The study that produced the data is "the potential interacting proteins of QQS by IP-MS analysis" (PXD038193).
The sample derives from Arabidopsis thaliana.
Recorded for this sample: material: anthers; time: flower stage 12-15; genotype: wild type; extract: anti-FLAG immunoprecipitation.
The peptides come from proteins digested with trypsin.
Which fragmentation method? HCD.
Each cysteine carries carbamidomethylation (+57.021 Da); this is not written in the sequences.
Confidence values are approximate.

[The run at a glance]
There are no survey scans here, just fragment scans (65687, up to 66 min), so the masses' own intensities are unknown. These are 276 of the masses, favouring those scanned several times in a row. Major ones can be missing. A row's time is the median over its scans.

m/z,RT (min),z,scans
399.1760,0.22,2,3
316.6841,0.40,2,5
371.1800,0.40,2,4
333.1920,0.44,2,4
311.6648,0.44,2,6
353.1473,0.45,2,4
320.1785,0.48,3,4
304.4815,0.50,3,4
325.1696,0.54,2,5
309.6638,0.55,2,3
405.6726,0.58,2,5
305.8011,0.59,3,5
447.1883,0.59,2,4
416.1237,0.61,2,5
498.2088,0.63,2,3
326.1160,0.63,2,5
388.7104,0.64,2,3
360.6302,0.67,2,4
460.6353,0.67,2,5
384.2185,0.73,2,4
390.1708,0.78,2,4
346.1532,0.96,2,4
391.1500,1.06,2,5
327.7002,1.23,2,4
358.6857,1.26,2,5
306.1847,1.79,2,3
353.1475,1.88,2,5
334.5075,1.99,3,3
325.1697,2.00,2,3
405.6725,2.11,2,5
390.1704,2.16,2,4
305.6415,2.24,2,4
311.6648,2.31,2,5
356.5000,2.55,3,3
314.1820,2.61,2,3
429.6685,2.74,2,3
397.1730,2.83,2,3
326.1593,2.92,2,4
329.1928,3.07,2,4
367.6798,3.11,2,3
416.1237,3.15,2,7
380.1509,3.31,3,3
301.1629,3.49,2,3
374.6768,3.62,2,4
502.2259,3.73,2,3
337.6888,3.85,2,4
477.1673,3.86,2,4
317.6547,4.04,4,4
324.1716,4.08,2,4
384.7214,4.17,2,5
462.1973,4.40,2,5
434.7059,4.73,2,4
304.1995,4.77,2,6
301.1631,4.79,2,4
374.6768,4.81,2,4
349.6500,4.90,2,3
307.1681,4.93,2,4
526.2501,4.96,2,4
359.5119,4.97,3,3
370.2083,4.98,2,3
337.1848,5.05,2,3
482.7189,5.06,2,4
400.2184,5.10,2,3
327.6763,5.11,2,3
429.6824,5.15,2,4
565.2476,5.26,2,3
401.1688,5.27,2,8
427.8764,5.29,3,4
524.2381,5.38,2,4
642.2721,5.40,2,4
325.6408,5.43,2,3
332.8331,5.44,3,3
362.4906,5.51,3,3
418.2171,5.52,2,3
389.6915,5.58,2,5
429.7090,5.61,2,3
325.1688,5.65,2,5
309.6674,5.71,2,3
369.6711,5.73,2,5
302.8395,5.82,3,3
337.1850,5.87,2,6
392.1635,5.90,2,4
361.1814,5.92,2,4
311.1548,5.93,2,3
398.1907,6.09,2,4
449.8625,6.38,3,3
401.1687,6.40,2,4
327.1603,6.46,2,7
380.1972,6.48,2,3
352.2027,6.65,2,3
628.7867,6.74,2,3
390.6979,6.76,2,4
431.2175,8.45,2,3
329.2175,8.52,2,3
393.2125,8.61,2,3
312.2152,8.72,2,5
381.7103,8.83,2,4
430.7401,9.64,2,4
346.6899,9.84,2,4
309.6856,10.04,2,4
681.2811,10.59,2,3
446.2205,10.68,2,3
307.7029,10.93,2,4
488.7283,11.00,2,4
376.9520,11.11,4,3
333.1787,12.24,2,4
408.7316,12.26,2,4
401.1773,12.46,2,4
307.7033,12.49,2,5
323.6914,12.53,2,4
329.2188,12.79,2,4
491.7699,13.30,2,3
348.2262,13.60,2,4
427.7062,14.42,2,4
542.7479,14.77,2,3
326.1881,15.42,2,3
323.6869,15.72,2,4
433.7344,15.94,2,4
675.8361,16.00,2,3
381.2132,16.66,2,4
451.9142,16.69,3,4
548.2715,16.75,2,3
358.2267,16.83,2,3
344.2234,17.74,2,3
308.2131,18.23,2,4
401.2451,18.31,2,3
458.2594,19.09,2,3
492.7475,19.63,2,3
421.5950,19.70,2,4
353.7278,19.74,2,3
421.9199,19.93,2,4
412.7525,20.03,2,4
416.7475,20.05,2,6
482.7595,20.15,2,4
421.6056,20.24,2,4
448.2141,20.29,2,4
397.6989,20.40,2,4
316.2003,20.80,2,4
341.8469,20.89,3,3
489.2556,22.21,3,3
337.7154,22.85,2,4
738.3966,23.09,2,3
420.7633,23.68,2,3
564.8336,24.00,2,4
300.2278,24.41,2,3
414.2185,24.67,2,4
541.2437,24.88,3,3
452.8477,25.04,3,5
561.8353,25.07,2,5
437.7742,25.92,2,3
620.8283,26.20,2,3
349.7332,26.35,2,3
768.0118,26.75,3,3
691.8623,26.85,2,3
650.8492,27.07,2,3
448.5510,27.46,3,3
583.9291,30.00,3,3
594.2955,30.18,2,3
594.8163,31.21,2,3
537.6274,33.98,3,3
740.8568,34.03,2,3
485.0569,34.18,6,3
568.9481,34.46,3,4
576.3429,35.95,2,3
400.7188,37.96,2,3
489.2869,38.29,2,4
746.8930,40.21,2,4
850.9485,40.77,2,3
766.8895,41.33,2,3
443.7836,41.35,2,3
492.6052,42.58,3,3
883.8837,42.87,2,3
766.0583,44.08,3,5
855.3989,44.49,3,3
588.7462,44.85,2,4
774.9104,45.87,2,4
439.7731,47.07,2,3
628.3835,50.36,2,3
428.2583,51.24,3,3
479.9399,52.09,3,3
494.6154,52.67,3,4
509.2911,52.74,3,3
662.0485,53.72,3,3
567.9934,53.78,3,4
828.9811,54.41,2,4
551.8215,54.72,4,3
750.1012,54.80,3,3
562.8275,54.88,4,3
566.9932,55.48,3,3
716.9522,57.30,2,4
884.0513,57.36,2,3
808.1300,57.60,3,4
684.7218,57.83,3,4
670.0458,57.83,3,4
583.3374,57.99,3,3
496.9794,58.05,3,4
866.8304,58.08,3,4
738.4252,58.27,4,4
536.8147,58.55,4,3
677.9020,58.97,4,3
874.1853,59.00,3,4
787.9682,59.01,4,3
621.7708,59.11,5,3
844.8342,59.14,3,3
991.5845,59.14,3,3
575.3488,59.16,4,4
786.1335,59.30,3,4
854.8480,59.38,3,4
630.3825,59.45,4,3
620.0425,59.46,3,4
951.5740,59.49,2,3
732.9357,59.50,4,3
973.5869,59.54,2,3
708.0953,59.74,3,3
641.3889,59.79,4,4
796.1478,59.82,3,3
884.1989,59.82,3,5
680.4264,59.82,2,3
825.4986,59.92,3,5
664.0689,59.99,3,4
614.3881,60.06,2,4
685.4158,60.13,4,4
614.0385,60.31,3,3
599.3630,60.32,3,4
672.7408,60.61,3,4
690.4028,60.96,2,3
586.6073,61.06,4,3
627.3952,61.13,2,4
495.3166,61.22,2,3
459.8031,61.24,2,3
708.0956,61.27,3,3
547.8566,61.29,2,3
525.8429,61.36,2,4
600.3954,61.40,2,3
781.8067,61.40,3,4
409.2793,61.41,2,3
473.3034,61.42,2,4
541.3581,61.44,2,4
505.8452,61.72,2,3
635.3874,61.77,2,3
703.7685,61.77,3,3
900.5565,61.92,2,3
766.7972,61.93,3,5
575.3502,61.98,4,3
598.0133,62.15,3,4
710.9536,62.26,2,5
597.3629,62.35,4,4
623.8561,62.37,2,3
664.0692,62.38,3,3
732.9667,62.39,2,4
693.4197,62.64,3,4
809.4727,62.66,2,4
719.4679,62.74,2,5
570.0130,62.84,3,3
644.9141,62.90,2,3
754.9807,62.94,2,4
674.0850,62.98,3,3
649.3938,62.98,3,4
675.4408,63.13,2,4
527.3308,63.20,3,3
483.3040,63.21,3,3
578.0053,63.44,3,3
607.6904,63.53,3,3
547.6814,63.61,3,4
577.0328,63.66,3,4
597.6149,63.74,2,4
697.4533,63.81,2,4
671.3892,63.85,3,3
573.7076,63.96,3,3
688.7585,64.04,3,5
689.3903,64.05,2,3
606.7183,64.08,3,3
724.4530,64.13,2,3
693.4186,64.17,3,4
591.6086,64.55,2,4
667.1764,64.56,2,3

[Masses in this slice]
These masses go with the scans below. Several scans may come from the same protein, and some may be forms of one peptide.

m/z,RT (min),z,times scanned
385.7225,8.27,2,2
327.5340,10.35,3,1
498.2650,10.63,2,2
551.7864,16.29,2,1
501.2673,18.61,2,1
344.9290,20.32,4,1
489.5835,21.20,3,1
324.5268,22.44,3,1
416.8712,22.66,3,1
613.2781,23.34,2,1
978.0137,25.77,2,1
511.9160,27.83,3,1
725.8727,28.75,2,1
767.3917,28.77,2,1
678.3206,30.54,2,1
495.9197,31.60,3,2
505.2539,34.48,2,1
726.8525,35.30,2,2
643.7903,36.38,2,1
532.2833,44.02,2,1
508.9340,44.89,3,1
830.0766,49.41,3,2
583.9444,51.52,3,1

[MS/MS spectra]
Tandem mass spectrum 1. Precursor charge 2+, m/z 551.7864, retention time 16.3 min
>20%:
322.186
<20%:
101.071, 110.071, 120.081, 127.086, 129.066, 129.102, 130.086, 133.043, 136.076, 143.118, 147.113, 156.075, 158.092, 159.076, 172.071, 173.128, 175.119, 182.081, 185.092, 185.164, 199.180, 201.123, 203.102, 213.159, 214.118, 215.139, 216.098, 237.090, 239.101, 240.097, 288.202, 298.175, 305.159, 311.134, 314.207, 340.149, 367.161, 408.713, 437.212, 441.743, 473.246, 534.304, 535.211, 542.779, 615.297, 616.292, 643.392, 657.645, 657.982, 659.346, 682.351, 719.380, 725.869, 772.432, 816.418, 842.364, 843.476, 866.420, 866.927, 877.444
Annotated peaks:
| m/z | ion |
|---|---|
| 101.07 | a1 |
| 120.08 | immonium F |
| 158.09 | y1-NH3 |
| 175.12 | y1 |
| 367.16 | b4-NH3 |
| 473.25 | y4 |
| 542.78 | prec-H2O 2+ |
| 719.38 | y6 |
| 877.44 | y8 |
Ranked matches:
1. QPSAFVPSNR | highly likely, 90%
Source protein: CBS domain-containing protein CBSX6 (CBSX6, Q8GZA4)

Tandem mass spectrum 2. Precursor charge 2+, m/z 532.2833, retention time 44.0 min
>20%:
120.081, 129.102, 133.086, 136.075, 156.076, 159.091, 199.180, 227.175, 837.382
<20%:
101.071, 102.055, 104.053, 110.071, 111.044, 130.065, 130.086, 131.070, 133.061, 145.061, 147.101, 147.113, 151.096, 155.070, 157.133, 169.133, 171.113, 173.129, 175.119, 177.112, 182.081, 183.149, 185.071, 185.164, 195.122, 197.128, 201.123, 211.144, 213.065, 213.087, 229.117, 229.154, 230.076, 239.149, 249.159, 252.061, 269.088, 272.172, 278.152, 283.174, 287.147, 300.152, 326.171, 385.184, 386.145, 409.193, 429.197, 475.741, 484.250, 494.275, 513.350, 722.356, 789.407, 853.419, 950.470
Annotated peaks:
| m/z | ion |
|---|---|
| 102.06 | immonium E |
| 104.05 | immonium M |
| 129.10 | y1-H2O |
| 130.09 | y1-NH3 |
| 147.11 | y1 |
| 199.18 | a2 |
| 227.18 | b2 |
| 278.15 | y2 |
| 300.15 | internal-IDA |
| 409.19 | y3 |
| 429.20 | internal-DALE |
| 475.74 | y8 2+ |
| 722.36 | y6 |
| 837.38 | y7 |
| 950.47 | y8 |
Ranked matches:
1. LIDALEMMK | highly likely, 90%
Source protein: CBS domain-containing protein CBSX6 (CBSX6, Q8GZA4)

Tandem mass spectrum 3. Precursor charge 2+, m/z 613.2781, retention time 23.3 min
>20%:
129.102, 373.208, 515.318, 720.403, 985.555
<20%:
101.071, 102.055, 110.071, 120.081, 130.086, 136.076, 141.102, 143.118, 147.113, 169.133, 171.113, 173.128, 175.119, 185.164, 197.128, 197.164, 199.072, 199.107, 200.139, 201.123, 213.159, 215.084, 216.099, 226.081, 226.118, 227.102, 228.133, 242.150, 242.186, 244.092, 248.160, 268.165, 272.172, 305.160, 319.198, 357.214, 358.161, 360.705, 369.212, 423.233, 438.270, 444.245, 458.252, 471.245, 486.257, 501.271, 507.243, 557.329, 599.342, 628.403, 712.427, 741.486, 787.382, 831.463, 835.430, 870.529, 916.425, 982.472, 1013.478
Annotated peaks:
| m/z | ion |
|---|---|
| 102.06 | immonium E |
| 120.08 | immonium F |
| 175.12 | y1 |
| 216.10 | a2 |
| 226.08 | b2-H2O |
| 244.09 | b2 |
| 305.16 | y2-NH3 |
| 360.71 | y6 2+ |
| 423.23 | y3 |
| 720.40 | y6 |
| 835.43 | y7 |
| 982.47 | y8 |
Ranked matches:
1. NEM(ox)DPSLTFR | highly likely, 90%
Source protein: Succinate dehydrogenase [ubiquinone] iron-sulfur subunit 1, mitochondrial (SDH2-1, Q8LBZ7) (or a close relative)
Likely interfering peptide: LKDEIIPVATK (2+), giving y1 147.11, b2 242.19, y2 248.16, y3 319.20, b3 357.21, b4 486.26, y5 515.32, b5 599.34, y6 628.40, b6 712.43, y7 741.49, y8 870.53, y9 985.56

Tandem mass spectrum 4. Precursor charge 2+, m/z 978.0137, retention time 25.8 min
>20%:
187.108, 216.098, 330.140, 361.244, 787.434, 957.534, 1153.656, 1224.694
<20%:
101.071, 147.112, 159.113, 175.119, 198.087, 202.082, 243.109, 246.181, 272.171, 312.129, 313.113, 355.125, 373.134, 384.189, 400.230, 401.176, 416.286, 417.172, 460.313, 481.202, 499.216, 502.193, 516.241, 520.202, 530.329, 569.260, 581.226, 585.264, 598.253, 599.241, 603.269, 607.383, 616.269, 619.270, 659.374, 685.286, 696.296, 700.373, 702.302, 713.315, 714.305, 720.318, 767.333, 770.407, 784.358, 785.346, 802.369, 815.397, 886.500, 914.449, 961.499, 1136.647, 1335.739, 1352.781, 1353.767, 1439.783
Annotated peaks:
| m/z | ion |
|---|---|
| 101.07 | immonium Q |
| 147.11 | y1 |
| 159.11 | a2 |
| 187.11 | b2 |
| 198.09 | internal-SQ-H2O |
| 202.08 | internal-NS |
| 216.10 | internal-SQ |
| 243.11 | internal-QN |
| 246.18 | y2 |
| 312.13 | internal-SQN-H2O |
| 330.14 | internal-SQN |
| 384.19 | b4-H2O |
| 401.18 | internal-NSQA |
| 416.29 | y4 |
| 417.17 | internal-SQNS |
| 499.22 | b5-NH3 |
| 516.24 | b5 |
| 530.33 | y5 |
| 585.26 | b6-H2O |
| 603.27 | b6 |
| 659.37 | y6 |
| 713.32 | b7-H2O |
| 714.31 | b7-NH3 |
| 770.41 | y7-NH3 |
| 784.36 | b8-H2O |
| 785.35 | b8-NH3 |
| 787.43 | y7 |
| 802.37 | b8 |
| 886.50 | y8 |
| 957.53 | y9 |
| 1153.66 | y11 |
| 1224.69 | y12 |
| 1439.78 | y14 |
Ranked matches:
1. SVSQNSQAPVAVQENGLVK | almost certain, 99%
Source protein: Malate dehydrogenase [NADP], chloroplastic (At5g58330, Q8H1E2)

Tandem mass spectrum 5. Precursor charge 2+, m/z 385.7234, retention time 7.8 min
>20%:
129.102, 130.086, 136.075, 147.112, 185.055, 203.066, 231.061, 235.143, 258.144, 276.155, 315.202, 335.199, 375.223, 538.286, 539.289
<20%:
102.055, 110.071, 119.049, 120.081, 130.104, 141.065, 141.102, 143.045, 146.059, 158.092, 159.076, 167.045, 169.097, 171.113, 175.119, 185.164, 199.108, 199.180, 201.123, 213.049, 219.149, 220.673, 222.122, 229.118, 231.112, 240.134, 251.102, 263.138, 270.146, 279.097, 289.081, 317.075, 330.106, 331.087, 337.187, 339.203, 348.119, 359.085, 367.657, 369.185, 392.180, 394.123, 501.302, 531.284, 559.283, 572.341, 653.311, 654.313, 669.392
Annotated peaks:
| m/z | ion |
|---|---|
| 129.10 | y1-H2O |
| 130.09 | y1-NH3 |
| 130.10 | y1-H2O isotope |
| 147.11 | y1 |
| 171.11 | a2 |
| 199.11 | b2 |
| 201.12 | y2-NH3 |
| 240.13 | internal-ASV-H2O |
| 258.14 | internal-ASV |
| 270.15 | b3 |
| 315.20 | y3 |
| 335.20 | y7 2+ |
| 501.30 | y5 |
| 572.34 | y6 |
| 669.39 | y7 |
Ranked matches:
1. TPASVPAK | almost certain, 99%
Source protein: Succinate dehydrogenase [ubiquinone] iron-sulfur subunit 1, mitochondrial (SDH2-1, Q8LBZ7)

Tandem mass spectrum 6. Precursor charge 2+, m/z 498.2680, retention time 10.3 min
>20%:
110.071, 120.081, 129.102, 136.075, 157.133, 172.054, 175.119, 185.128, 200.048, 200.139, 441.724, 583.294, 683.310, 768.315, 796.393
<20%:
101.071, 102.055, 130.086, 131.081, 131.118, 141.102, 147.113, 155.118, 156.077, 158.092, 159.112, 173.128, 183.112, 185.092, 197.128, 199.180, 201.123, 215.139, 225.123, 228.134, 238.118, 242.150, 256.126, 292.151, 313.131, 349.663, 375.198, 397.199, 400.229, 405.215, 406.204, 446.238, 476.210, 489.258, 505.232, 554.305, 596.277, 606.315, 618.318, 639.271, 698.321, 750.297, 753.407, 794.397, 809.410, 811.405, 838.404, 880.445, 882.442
Annotated peaks:
| m/z | ion |
|---|---|
| 102.06 | immonium E |
| 110.07 | immonium H |
| 157.13 | a2 |
| 158.09 | y1-NH3 |
| 175.12 | y1 |
| 185.13 | b2 |
| 292.15 | y5 2+ |
| 349.66 | y6 2+ |
| 375.20 | y3 |
| 397.20 | y7-H2O 2+ |
| 406.20 | y7 2+ |
| 441.72 | y8 2+ |
| 446.24 | y4 |
| 489.26 | prec-H2O 2+ |
| 583.29 | y5 |
| 698.32 | y6 |
| 811.41 | y7 |
| 882.44 | y8 |
Ranked matches:
1. IALDHAAER | almost certain, 99%
Source protein: Arginine--tRNA ligase, cytoplasmic (At1g66530, Q9C713)

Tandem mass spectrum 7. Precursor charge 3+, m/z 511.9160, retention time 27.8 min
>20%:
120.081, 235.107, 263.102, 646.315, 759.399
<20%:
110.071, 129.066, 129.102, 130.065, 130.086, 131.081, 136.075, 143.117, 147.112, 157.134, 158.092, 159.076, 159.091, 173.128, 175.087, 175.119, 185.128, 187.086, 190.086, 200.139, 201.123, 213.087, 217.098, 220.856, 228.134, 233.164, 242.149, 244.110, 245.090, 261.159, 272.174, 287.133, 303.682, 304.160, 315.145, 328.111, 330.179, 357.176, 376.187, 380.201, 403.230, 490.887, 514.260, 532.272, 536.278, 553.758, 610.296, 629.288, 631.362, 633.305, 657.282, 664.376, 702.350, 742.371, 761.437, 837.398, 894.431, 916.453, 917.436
Annotated peaks:
| m/z | ion |
|---|---|
| 129.07 | b2 |
| 136.08 | immonium Y |
| 158.09 | y1-NH3 |
| 159.09 | immonium W |
| 175.12 | y1 |
| 272.17 | y2 |
| 315.15 | b3 |
| 536.28 | y4 |
| 553.76 | y9 2+ |
| 610.30 | y10 2+ |
| 664.38 | y5 |
| 894.43 | y7 |
Ranked matches:
1. AGWLPDDDKTYPR | highly likely, 90%
Source protein: Arginine--tRNA ligase, cytoplasmic (At1g66530, Q9C713)

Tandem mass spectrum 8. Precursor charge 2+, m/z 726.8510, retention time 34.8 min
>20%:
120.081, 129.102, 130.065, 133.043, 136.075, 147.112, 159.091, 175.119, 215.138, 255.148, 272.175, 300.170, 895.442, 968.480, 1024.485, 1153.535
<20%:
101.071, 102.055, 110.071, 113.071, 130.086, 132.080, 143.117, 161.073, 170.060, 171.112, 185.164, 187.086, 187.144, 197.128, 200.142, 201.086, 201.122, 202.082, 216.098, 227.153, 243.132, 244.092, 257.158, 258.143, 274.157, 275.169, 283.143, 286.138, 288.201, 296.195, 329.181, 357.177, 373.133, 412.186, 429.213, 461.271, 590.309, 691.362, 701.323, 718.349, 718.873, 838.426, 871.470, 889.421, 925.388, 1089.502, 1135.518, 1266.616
Annotated peaks:
| m/z | ion |
|---|---|
| 101.07 | immonium Q |
| 102.06 | immonium E |
| 120.08 | immonium F |
| 129.10 | y1-H2O |
| 130.09 | y1-NH3 |
| 147.11 | y1 |
| 159.09 | immonium W |
| 215.14 | internal-LE-CO |
| 243.13 | internal-LE |
| 257.16 | y2-H2O |
| 258.14 | y2-NH3 |
| 272.18 | a2 |
| 275.17 | y2 |
| 300.17 | b2 |
| 429.21 | b3 |
| 461.27 | y4 |
| 590.31 | y5 |
| 691.36 | y6 |
| 718.35 | prec-NH3 2+ |
| 838.43 | y7 |
| 895.44 | y8 |
| 1024.49 | y9 |
| 1135.52 | y10-H2O |
| 1153.54 | y10 |
| 1266.62 | y11 |
Ranked matches:
1. WLEEGFTESVQK | almost certain, 99%
Source protein: Malate dehydrogenase [NADP], chloroplastic (At5g58330, Q8H1E2)

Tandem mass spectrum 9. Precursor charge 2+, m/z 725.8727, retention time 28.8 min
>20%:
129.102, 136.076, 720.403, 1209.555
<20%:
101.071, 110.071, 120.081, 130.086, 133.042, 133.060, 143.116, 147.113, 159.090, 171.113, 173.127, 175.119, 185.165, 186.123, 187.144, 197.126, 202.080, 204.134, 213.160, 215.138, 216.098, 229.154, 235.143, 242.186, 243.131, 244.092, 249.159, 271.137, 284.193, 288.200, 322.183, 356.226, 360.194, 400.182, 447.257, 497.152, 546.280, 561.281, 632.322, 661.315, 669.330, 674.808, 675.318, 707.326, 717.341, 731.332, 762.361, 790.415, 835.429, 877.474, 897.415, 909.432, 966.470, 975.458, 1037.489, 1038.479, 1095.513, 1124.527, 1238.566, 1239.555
Against scan 3, the neutral mass is about 225.19 Da heavier. The peaks in common include scan 3's y1, y6 and y7.
Annotated peaks:
| m/z | ion |
|---|---|
| 120.08 | immonium F |
| 175.12 | y1 |
| 242.19 | b2 |
| 322.18 | y2 |
| 356.23 | b3 |
| 669.33 | y11 2+ |
| 720.40 | y6 |
| 731.33 | b6 |
| 835.43 | y7 |
| 897.42 | b8-H2O |
| 966.47 | y8 |
| 1095.51 | y9 |
| 1209.56 | y10 |
Ranked matches:
1. IKNEMDPSLTFR | almost certain, 99%
Source protein: Succinate dehydrogenase [ubiquinone] iron-sulfur subunit 1, mitochondrial (SDH2-1, Q8LBZ7) (or a close relative)

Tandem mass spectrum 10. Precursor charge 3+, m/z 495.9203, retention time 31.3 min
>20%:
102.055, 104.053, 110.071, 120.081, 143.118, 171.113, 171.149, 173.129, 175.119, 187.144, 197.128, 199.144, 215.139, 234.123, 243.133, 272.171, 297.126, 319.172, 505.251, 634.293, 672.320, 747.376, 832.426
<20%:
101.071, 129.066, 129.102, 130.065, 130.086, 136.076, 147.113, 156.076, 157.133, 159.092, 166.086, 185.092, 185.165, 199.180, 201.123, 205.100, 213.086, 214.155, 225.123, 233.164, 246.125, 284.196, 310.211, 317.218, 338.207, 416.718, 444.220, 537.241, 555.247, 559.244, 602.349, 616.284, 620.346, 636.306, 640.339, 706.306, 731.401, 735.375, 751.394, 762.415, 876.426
Annotated peaks:
| m/z | ion |
|---|---|
| 101.07 | immonium Q |
| 110.07 | immonium H |
| 120.08 | immonium F |
| 175.12 | y1 |
| 416.72 | y7 2+ |
| 537.24 | b5-H2O |
| 555.25 | b5 |
| 620.35 | y5 |
| 636.31 | b6-H2O |
| 735.38 | y6 |
| 832.43 | y7 |
Ranked matches:
1. HSTTQVPDFLNAR | more likely than not, 80%
Source protein: Malate dehydrogenase [NADP], chloroplastic (At5g58330, Q8H1E2), if the peptide is right

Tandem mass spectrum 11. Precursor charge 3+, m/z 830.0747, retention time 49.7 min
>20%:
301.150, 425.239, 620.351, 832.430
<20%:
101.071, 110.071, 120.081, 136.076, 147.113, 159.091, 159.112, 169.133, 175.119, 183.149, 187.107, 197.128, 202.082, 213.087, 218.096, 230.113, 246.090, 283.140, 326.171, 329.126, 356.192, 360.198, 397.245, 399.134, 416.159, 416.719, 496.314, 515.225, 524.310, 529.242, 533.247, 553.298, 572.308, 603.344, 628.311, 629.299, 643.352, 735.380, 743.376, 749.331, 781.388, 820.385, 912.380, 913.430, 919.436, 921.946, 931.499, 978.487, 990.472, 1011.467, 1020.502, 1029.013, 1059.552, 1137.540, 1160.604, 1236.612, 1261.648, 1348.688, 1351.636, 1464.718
Annotated peaks:
| m/z | ion |
|---|---|
| 101.07 | immonium Q |
| 110.07 | immonium H |
| 120.08 | immonium F |
| 159.09 | immonium W |
| 159.11 | a2 |
| 175.12 | y1 |
| 187.11 | b2 |
| 202.08 | internal-SN |
| 213.09 | internal-PD |
| 218.10 | internal-NM-CO |
| 230.11 | internal-TQ |
| 246.09 | internal-NM |
| 283.14 | b3-H2O |
| 301.15 | b3 |
| 360.20 | y3 |
| 416.72 | y7 2+ |
| 515.23 | b5-H2O |
| 620.35 | y5 |
| 628.31 | b6-H2O |
| 629.30 | b6-NH3 |
| 735.38 | y6 |
| 743.38 | y13 2+ |
| 820.39 | b15-NH3 2+ |
| 832.43 | y7 |
| 913.43 | y16-NH3 2+ |
| 921.95 | y16 2+ |
| 931.50 | y8 |
| 978.49 | y17 2+ |
| 1020.50 | y18-NH3 2+ |
| 1029.01 | y18 2+ |
| 1059.55 | y9 |
| 1160.60 | y10 |
| 1261.65 | y11 |
| 1348.69 | y12 |
Ranked matches:
1. VSNMTIWGNHSTTQVPDFLNAR | almost certain, 99%
Source protein: Malate dehydrogenase [NADP], chloroplastic (At5g58330, Q8H1E2)
Likely interfering peptide: VPIDVFAGITDEDAAK (2+), giving y1 147.11, b2 197.13, b4 425.24, b5 524.31, y7 749.33, y9 919.44, y10 990.47, y11 1137.54, y12 1236.61, y13 1351.64, y14 1464.72

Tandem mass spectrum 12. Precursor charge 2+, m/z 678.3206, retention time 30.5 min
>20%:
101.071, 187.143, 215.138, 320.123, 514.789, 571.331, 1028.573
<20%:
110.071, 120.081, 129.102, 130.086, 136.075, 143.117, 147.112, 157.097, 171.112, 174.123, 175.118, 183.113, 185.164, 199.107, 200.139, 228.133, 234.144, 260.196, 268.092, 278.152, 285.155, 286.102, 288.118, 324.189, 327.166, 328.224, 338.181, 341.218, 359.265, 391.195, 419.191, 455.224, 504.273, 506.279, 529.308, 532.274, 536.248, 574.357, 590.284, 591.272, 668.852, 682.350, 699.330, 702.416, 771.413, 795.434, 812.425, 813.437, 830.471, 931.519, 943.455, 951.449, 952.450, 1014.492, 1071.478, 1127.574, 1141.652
Annotated peaks:
| m/z | ion |
|---|---|
| 101.07 | immonium Q |
| 120.08 | immonium F |
| 129.10 | a2 |
| 130.09 | y1-NH3 |
| 136.08 | immonium Y |
| 147.11 | y1 |
| 157.10 | b2 |
| 260.20 | y2 |
| 285.16 | b3 |
| 536.25 | y8 2+ |
| 591.27 | y9-H2O 2+ |
| 1071.48 | y8 |
Ranked matches:
1. VGQPDCEYFLK | highly likely, 90%
Source protein: C3H1-type domain-containing protein (At2g32930, A0A5S9X3N5)

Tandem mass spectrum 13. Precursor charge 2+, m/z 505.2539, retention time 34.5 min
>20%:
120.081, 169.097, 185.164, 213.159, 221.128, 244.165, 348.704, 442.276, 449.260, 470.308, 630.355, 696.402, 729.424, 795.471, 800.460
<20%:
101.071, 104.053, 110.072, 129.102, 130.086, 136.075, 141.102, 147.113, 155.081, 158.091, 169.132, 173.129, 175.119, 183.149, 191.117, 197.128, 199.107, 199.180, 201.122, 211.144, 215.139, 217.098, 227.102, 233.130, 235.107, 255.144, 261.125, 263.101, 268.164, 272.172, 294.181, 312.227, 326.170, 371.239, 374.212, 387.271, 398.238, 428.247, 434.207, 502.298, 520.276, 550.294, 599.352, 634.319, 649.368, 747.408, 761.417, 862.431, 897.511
Annotated peaks:
| m/z | ion |
|---|---|
| 120.08 | immonium F |
| 129.10 | y1-H2O |
| 130.09 | y1-NH3 |
| 147.11 | y1 |
| 235.11 | a2 |
| 263.10 | b2 |
| 294.18 | y2 |
| 520.28 | y4 |
| 634.32 | y5 |
| 747.41 | y6 |
| 862.43 | y7 |
Ranked matches:
1. FDLNPEFK | almost certain, 99%
Source protein: Arginine--tRNA ligase, cytoplasmic (At1g66530, Q9C713)
Likely interfering peptide: IPAVQDLVR (2+), giving y1 175.12, b2 211.14, y3 387.27, y4 502.30, y5 630.36, y6 729.42, y7 800.46, y8 897.51

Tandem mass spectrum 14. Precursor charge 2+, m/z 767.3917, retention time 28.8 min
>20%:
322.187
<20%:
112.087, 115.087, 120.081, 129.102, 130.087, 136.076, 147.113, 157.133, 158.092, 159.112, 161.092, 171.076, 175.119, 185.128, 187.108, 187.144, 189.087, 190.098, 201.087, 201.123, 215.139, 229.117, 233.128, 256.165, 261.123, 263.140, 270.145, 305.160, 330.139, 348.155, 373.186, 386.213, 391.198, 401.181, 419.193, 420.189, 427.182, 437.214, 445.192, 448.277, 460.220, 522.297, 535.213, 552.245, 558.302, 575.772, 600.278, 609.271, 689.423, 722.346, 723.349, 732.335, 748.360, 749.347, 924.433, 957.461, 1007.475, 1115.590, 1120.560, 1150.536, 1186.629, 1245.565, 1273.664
Annotated peaks:
| m/z | ion |
|---|---|
| 129.10 | y1-H2O |
| 130.09 | y1-NH3 |
| 136.08 | immonium Y |
| 147.11 | y1 |
| 233.13 | a2 |
| 261.12 | b2 |
| 348.16 | b3 |
| 391.20 | a4 |
| 401.18 | b4-H2O |
| 419.19 | b4 |
| 427.18 | internal-PAEE |
| 448.28 | y4 |
| 558.30 | y11 2+ |
| 689.42 | y7 |
| 1115.59 | y11 |
| 1186.63 | y12 |
| 1273.66 | y13 |
Ranked matches:
1. PYSAPAEEGAISTLK | highly likely, 90%
Source protein: Probable elongation factor 1-gamma 1 (At1g09640, O04487)

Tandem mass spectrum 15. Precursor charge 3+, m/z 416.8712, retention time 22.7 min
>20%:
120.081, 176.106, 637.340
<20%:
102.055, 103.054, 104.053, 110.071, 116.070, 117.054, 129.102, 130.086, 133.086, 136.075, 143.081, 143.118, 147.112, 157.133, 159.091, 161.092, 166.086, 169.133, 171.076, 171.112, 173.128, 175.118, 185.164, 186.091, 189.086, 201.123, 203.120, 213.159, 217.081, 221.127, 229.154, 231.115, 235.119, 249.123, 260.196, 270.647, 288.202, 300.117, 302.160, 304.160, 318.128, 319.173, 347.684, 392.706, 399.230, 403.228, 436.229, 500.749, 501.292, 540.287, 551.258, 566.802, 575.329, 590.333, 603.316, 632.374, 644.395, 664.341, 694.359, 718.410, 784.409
Annotated peaks:
| m/z | ion |
|---|---|
| 102.06 | immonium E |
| 110.07 | immonium H |
| 120.08 | immonium F |
| 161.09 | internal-TS-CO |
| 171.08 | internal-TS-H2O |
| 175.12 | y1 |
| 189.09 | internal-TS |
| 217.08 | internal-SE |
| 221.13 | a2 |
| 231.12 | b2-H2O |
| 235.12 | internal-PH |
| 249.12 | b2 |
| 270.65 | y4 2+ |
| 300.12 | internal-TSE-H2O |
| 304.16 | y2 |
| 318.13 | internal-TSE |
| 319.17 | y5 2+ |
| 392.71 | y6 2+ |
| 403.23 | y3 |
| 500.75 | y8 2+ |
| 540.29 | y4 |
| 637.34 | y5 |
| 784.41 | y6 |
Ranked matches:
1. FTSEFPHVER | almost certain, 99%
Source protein: Probable elongation factor 1-gamma 1 (At1g09640, O04487)

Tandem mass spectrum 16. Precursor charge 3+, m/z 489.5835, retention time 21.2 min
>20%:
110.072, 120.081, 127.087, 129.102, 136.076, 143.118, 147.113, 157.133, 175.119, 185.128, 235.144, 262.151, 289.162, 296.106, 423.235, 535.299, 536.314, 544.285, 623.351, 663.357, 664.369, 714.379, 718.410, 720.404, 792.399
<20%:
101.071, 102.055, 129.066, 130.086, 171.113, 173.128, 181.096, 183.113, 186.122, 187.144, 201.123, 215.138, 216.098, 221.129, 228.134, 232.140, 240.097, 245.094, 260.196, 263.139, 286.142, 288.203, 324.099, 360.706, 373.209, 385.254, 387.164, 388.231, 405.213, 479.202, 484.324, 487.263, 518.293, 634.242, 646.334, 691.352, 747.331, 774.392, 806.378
Compared with scan 9, this peptide measures about 16.00 Da heavier. Shared peaks include scan 9's y1 and y6. Shifted by that mass: that scan's b6 to 747.33.
Annotated peaks:
| m/z | ion |
|---|---|
| 102.06 | immonium E |
| 120.08 | immonium F |
| 175.12 | y1 |
| 360.71 | y6 2+ |
| 423.24 | y3 |
| 536.31 | y4 |
| 623.35 | y5 |
| 720.40 | y6 |
| 747.33 | b6 |
Ranked matches:
1. IKNEM(ox)DPSLTFR | highly likely, 90%
Source protein: Succinate dehydrogenase [ubiquinone] iron-sulfur subunit 1, mitochondrial (SDH2-1, Q8LBZ7) (or a close relative)

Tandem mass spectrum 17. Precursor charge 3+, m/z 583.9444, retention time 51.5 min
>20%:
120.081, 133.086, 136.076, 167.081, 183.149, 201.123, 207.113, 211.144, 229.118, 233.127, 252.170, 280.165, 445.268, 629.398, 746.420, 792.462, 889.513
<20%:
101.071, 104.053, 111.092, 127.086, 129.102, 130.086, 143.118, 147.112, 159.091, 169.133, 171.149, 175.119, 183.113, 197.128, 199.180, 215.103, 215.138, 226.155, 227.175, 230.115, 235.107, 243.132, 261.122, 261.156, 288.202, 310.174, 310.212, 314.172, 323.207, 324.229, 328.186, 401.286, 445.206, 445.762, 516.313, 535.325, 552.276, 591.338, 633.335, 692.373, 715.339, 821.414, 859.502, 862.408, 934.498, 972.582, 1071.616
Annotated peaks:
| m/z | ion |
|---|---|
| 101.07 | immonium Q |
| 104.05 | immonium M |
| 120.08 | immonium F |
| 129.10 | y1-H2O |
| 130.09 | y1-NH3 |
| 136.08 | immonium Y |
| 147.11 | y1 |
| 201.12 | a2 |
| 229.12 | b2 |
| 310.17 | y2 |
| 314.17 | internal-VVD |
| 328.19 | b3 |
| 552.28 | y4 |
| 715.34 | y5 |
| 862.41 | y6 |
Ranked matches:
1. DLVVDMTNFYNQYK | almost certain, 99%
Source protein: Succinate dehydrogenase [ubiquinone] iron-sulfur subunit 1, mitochondrial (SDH2-1, Q8LBZ7) (or a close relative)

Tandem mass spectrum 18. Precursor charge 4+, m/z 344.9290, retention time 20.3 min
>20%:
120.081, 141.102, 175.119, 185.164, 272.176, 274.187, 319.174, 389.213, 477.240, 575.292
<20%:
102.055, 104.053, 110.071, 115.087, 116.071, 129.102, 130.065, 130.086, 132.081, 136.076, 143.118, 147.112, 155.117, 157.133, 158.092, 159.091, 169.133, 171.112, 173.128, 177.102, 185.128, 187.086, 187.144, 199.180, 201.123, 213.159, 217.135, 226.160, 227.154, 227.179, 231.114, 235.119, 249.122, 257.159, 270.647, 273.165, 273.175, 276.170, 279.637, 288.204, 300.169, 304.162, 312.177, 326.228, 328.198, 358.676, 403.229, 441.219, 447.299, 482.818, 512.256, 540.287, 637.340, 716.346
Compared with scan 15, the neutral mass is about 128.10 Da heavier. Shared peaks include that scan's y1, y2, y3, y4, y4 2+, y5 and y5 2+.
Annotated peaks:
| m/z | ion |
|---|---|
| 102.06 | immonium E |
| 110.07 | immonium H |
| 120.08 | immonium F |
| 158.09 | y1-NH3 |
| 175.12 | y1 |
| 270.65 | y4 2+ |
| 276.17 | b2 |
| 304.16 | y2 |
| 319.17 | y5 2+ |
| 403.23 | y3 |
| 540.29 | y4 |
| 637.34 | y5 |
Ranked matches:
1. KFTSEFPHVER | almost certain, 99%
Source protein: Probable elongation factor 1-gamma 1 (At1g09640, O04487)

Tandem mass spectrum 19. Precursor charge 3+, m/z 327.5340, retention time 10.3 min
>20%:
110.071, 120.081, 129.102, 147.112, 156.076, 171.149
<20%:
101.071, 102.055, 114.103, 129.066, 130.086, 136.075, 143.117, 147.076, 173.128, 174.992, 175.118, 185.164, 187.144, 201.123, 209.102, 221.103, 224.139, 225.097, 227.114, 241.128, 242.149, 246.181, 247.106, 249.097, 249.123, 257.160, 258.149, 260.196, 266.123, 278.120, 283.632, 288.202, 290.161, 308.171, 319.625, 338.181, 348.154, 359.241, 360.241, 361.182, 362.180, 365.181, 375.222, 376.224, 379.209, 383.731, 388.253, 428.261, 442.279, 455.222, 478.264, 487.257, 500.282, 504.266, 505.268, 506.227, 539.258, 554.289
Annotated peaks:
| m/z | ion |
|---|---|
| 101.07 | immonium Q |
| 110.07 | immonium H |
| 129.10 | y1-H2O |
| 130.09 | y1-NH3 |
| 147.11 | y1 |
| 187.14 | a2 |
| 257.16 | y2-H2O |
| 258.15 | y2-NH3 |
| 375.22 | y7-NH3 2+ |
| 383.73 | y7 2+ |
| 388.25 | y3 |
Ranked matches:
1. TIHAAVIQK | highly likely, 90%
Source protein: Small ribosomal subunit protein uS2m (RPS2, Q9GCB9)

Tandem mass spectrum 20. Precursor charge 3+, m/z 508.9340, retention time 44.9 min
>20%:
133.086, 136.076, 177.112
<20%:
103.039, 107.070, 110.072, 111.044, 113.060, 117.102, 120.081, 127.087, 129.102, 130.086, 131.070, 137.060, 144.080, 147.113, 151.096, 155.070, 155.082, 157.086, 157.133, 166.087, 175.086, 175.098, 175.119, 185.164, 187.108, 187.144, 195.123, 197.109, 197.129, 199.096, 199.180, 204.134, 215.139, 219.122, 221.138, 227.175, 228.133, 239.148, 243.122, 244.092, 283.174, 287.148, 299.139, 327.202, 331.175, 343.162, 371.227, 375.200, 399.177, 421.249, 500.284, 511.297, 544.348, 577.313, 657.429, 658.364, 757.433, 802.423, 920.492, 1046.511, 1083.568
Annotated peaks:
| m/z | ion |
|---|---|
| 110.07 | immonium H |
| 120.08 | immonium F |
| 129.10 | y1-H2O |
| 130.09 | y1-NH3 |
| 136.08 | immonium Y |
| 147.11 | y1 |
| 228.13 | b2 |
| 343.16 | b3 |
| 511.30 | y4 |
| 658.36 | y5 |
| 757.43 | y6 |
| 920.49 | y7 |
| 1083.57 | y8 |
Ranked matches:
1. VQDVYYVFNHLK | almost certain, 99%
Source protein: Transmembrane 9 superfamily member 11 (TMN11, Q9FYQ8)

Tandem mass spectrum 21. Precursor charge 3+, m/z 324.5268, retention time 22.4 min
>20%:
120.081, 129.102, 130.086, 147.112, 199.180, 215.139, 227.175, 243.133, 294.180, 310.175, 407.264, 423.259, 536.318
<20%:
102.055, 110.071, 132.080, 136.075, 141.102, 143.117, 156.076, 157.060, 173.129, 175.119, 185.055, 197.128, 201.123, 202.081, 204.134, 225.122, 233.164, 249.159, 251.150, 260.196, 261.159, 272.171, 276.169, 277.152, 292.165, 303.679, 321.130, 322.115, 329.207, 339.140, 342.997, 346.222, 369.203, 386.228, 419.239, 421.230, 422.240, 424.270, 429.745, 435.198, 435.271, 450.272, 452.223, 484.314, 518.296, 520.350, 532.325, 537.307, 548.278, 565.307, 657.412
Annotated peaks:
| m/z | ion |
|---|---|
| 110.07 | immonium H |
| 120.08 | immonium F |
| 129.10 | y1-H2O |
| 130.09 | y1-NH3 |
| 147.11 | y1 |
| 173.13 | a2 |
| 199.18 | internal-LL-CO |
| 201.12 | b2 |
| 202.08 | internal-SN |
| 204.13 | y3 2+ |
| 227.18 | internal-LL |
| 233.16 | internal-LF-CO |
| 251.15 | internal-HL |
| 261.16 | internal-LF |
| 276.17 | y2-H2O |
| 277.15 | y2-NH3 |
| 294.18 | y2 |
| 321.13 | internal-SNH-H2O |
| 329.21 | y5 2+ |
| 339.14 | internal-SNH |
| 386.23 | y6 2+ |
| 407.26 | y3 |
| 421.23 | y7-NH3 2+ |
| 429.75 | y7 2+ |
| 435.20 | b4-NH3 |
| 452.22 | b4 |
| 520.35 | y4 |
| 548.28 | b5-NH3 |
| 565.31 | b5 |
| 657.41 | y5 |
Ranked matches:
1. ISNHLLFK | almost certain, 99%
Source protein: Malate dehydrogenase [NADP], chloroplastic (At5g58330, Q8H1E2)

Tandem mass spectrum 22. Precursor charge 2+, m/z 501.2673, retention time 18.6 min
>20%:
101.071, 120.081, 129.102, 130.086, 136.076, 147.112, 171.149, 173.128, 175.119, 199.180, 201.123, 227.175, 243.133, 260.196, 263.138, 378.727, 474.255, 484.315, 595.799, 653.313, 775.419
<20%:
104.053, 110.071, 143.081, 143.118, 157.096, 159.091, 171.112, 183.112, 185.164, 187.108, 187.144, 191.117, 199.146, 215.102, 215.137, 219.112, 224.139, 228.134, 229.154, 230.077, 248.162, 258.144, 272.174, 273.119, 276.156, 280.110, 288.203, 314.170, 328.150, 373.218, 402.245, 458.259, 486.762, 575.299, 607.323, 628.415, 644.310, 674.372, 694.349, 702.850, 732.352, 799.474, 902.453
Annotated peaks:
| m/z | ion |
|---|---|
| 129.10 | y1-H2O |
| 130.09 | y1-NH3 |
| 147.11 | y1 |
| 260.20 | y2 |
| 328.15 | b3 |
| 674.37 | y5 |
| 775.42 | y6 |
Ranked matches:
1. EPTERELK | about even, 45%
Source protein: T32E20.2 (Q9LPB8), if the peptide is right

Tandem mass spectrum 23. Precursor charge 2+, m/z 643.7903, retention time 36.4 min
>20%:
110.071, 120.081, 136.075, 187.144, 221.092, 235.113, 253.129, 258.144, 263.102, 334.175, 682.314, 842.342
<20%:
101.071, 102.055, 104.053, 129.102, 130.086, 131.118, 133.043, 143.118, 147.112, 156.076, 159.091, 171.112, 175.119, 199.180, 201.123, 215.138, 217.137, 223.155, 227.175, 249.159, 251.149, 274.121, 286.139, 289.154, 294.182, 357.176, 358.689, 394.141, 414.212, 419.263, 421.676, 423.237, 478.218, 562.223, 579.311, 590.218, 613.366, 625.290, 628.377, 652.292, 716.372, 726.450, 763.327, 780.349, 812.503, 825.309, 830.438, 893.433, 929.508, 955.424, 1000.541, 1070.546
Annotated peaks:
| m/z | ion |
|---|---|
| 101.07 | immonium Q |
| 102.06 | immonium E |
| 104.05 | immonium M |
| 120.08 | immonium F |
| 129.10 | y1-H2O |
| 130.09 | y1-NH3 |
| 147.11 | y1 |
| 258.14 | y2-H2O |
| 263.10 | b2 |
| 394.14 | b3 |
| 652.29 | y6 |
| 763.33 | y7-NH3 |
| 780.35 | y7 |
| 893.43 | y8 |
Ranked matches:
1. DFMIQGGDFEK | almost certain, 99%
Source protein: Photosynthetic NDH subunit of lumenal location 5, chloroplastic (PNSL5, Q9ASS6)

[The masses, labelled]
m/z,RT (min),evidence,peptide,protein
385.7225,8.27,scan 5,TPASVPAK,SDH2-1
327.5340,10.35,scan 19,TIHAAVIQK,RPS2
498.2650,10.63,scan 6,IALDHAAER,At1g66530
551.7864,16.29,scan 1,QPSAFVPSNR,CBSX6
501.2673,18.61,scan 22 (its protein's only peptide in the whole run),EPTERELK (only a guess),"T32E20.2 (Q9LPB8), if the peptide is right (rests on one peptide)"
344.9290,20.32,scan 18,KFTSEFPHVER,At1g09640
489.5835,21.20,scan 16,IKNEM(ox)DPSLTFR,SDH2-1 (or a close relative)
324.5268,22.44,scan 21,ISNHLLFK,At5g58330
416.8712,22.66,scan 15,FTSEFPHVER,At1g09640
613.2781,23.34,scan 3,NEM(ox)DPSLTFR,SDH2-1 (or a close relative)
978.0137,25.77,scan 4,SVSQNSQAPVAVQENGLVK,At5g58330
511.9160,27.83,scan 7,AGWLPDDDKTYPR,At1g66530
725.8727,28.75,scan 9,IKNEMDPSLTFR,SDH2-1 (or a close relative)
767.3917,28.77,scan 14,PYSAPAEEGAISTLK,At1g09640
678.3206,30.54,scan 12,VGQPDCEYFLK,C3H1-type domain-containing protein (A0A5S9X3N5)
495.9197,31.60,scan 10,HSTTQVPDFLNAR (uncertain),"At5g58330, if the peptide is right"
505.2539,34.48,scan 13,FDLNPEFK,At1g66530
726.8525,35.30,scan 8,WLEEGFTESVQK,At5g58330
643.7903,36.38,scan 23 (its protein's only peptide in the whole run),DFMIQGGDFEK,PNSL5 (rests on one peptide)
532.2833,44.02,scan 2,LIDALEMMK,CBSX6
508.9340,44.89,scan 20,VQDVYYVFNHLK,TMN11
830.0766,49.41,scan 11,VSNMTIWGNHSTTQVPDFLNAR,At5g58330
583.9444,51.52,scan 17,DLVVDMTNFYNQYK,SDH2-1 (or a close relative)

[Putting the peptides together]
- Scans 1 and 2: 2 peptides of CBS domain-containing protein CBSX6 (CBSX6, Q8GZA4). These scans cover residues 118-126 and 405-414 of its 425 residues.
- Scans 3, 5, 9, 16 and 17: 4 peptides of Succinate dehydrogenase [ubiquinone] iron-sulfur subunit 1, mitochondrial (SDH2-1, Q8LBZ7). These scans cover residues 88-99, 146-159 and 169-176 of its 279 residues. 3 of the peptides could also come from a close relative.
- Scans 4, 8, 11 and 21: 4 peptides of Malate dehydrogenase [NADP], chloroplastic (At5g58330, Q8H1E2). These scans cover residues 54-72, 111-118, 273-294 and 309-320 of its 443 residues. Scan 10 may belong here too.
- Scans 6, 7 and 13: 3 peptides of Arginine--tRNA ligase, cytoplasmic (At1g66530, Q9C713). These scans cover residues 218-225, 364-376 and 502-510 of its 590 residues.
- Scans 14, 15 and 18: 3 peptides of Probable elongation factor 1-gamma 1 (At1g09640, O04487). These scans cover residues 121-135 and 178-188 of its 414 residues.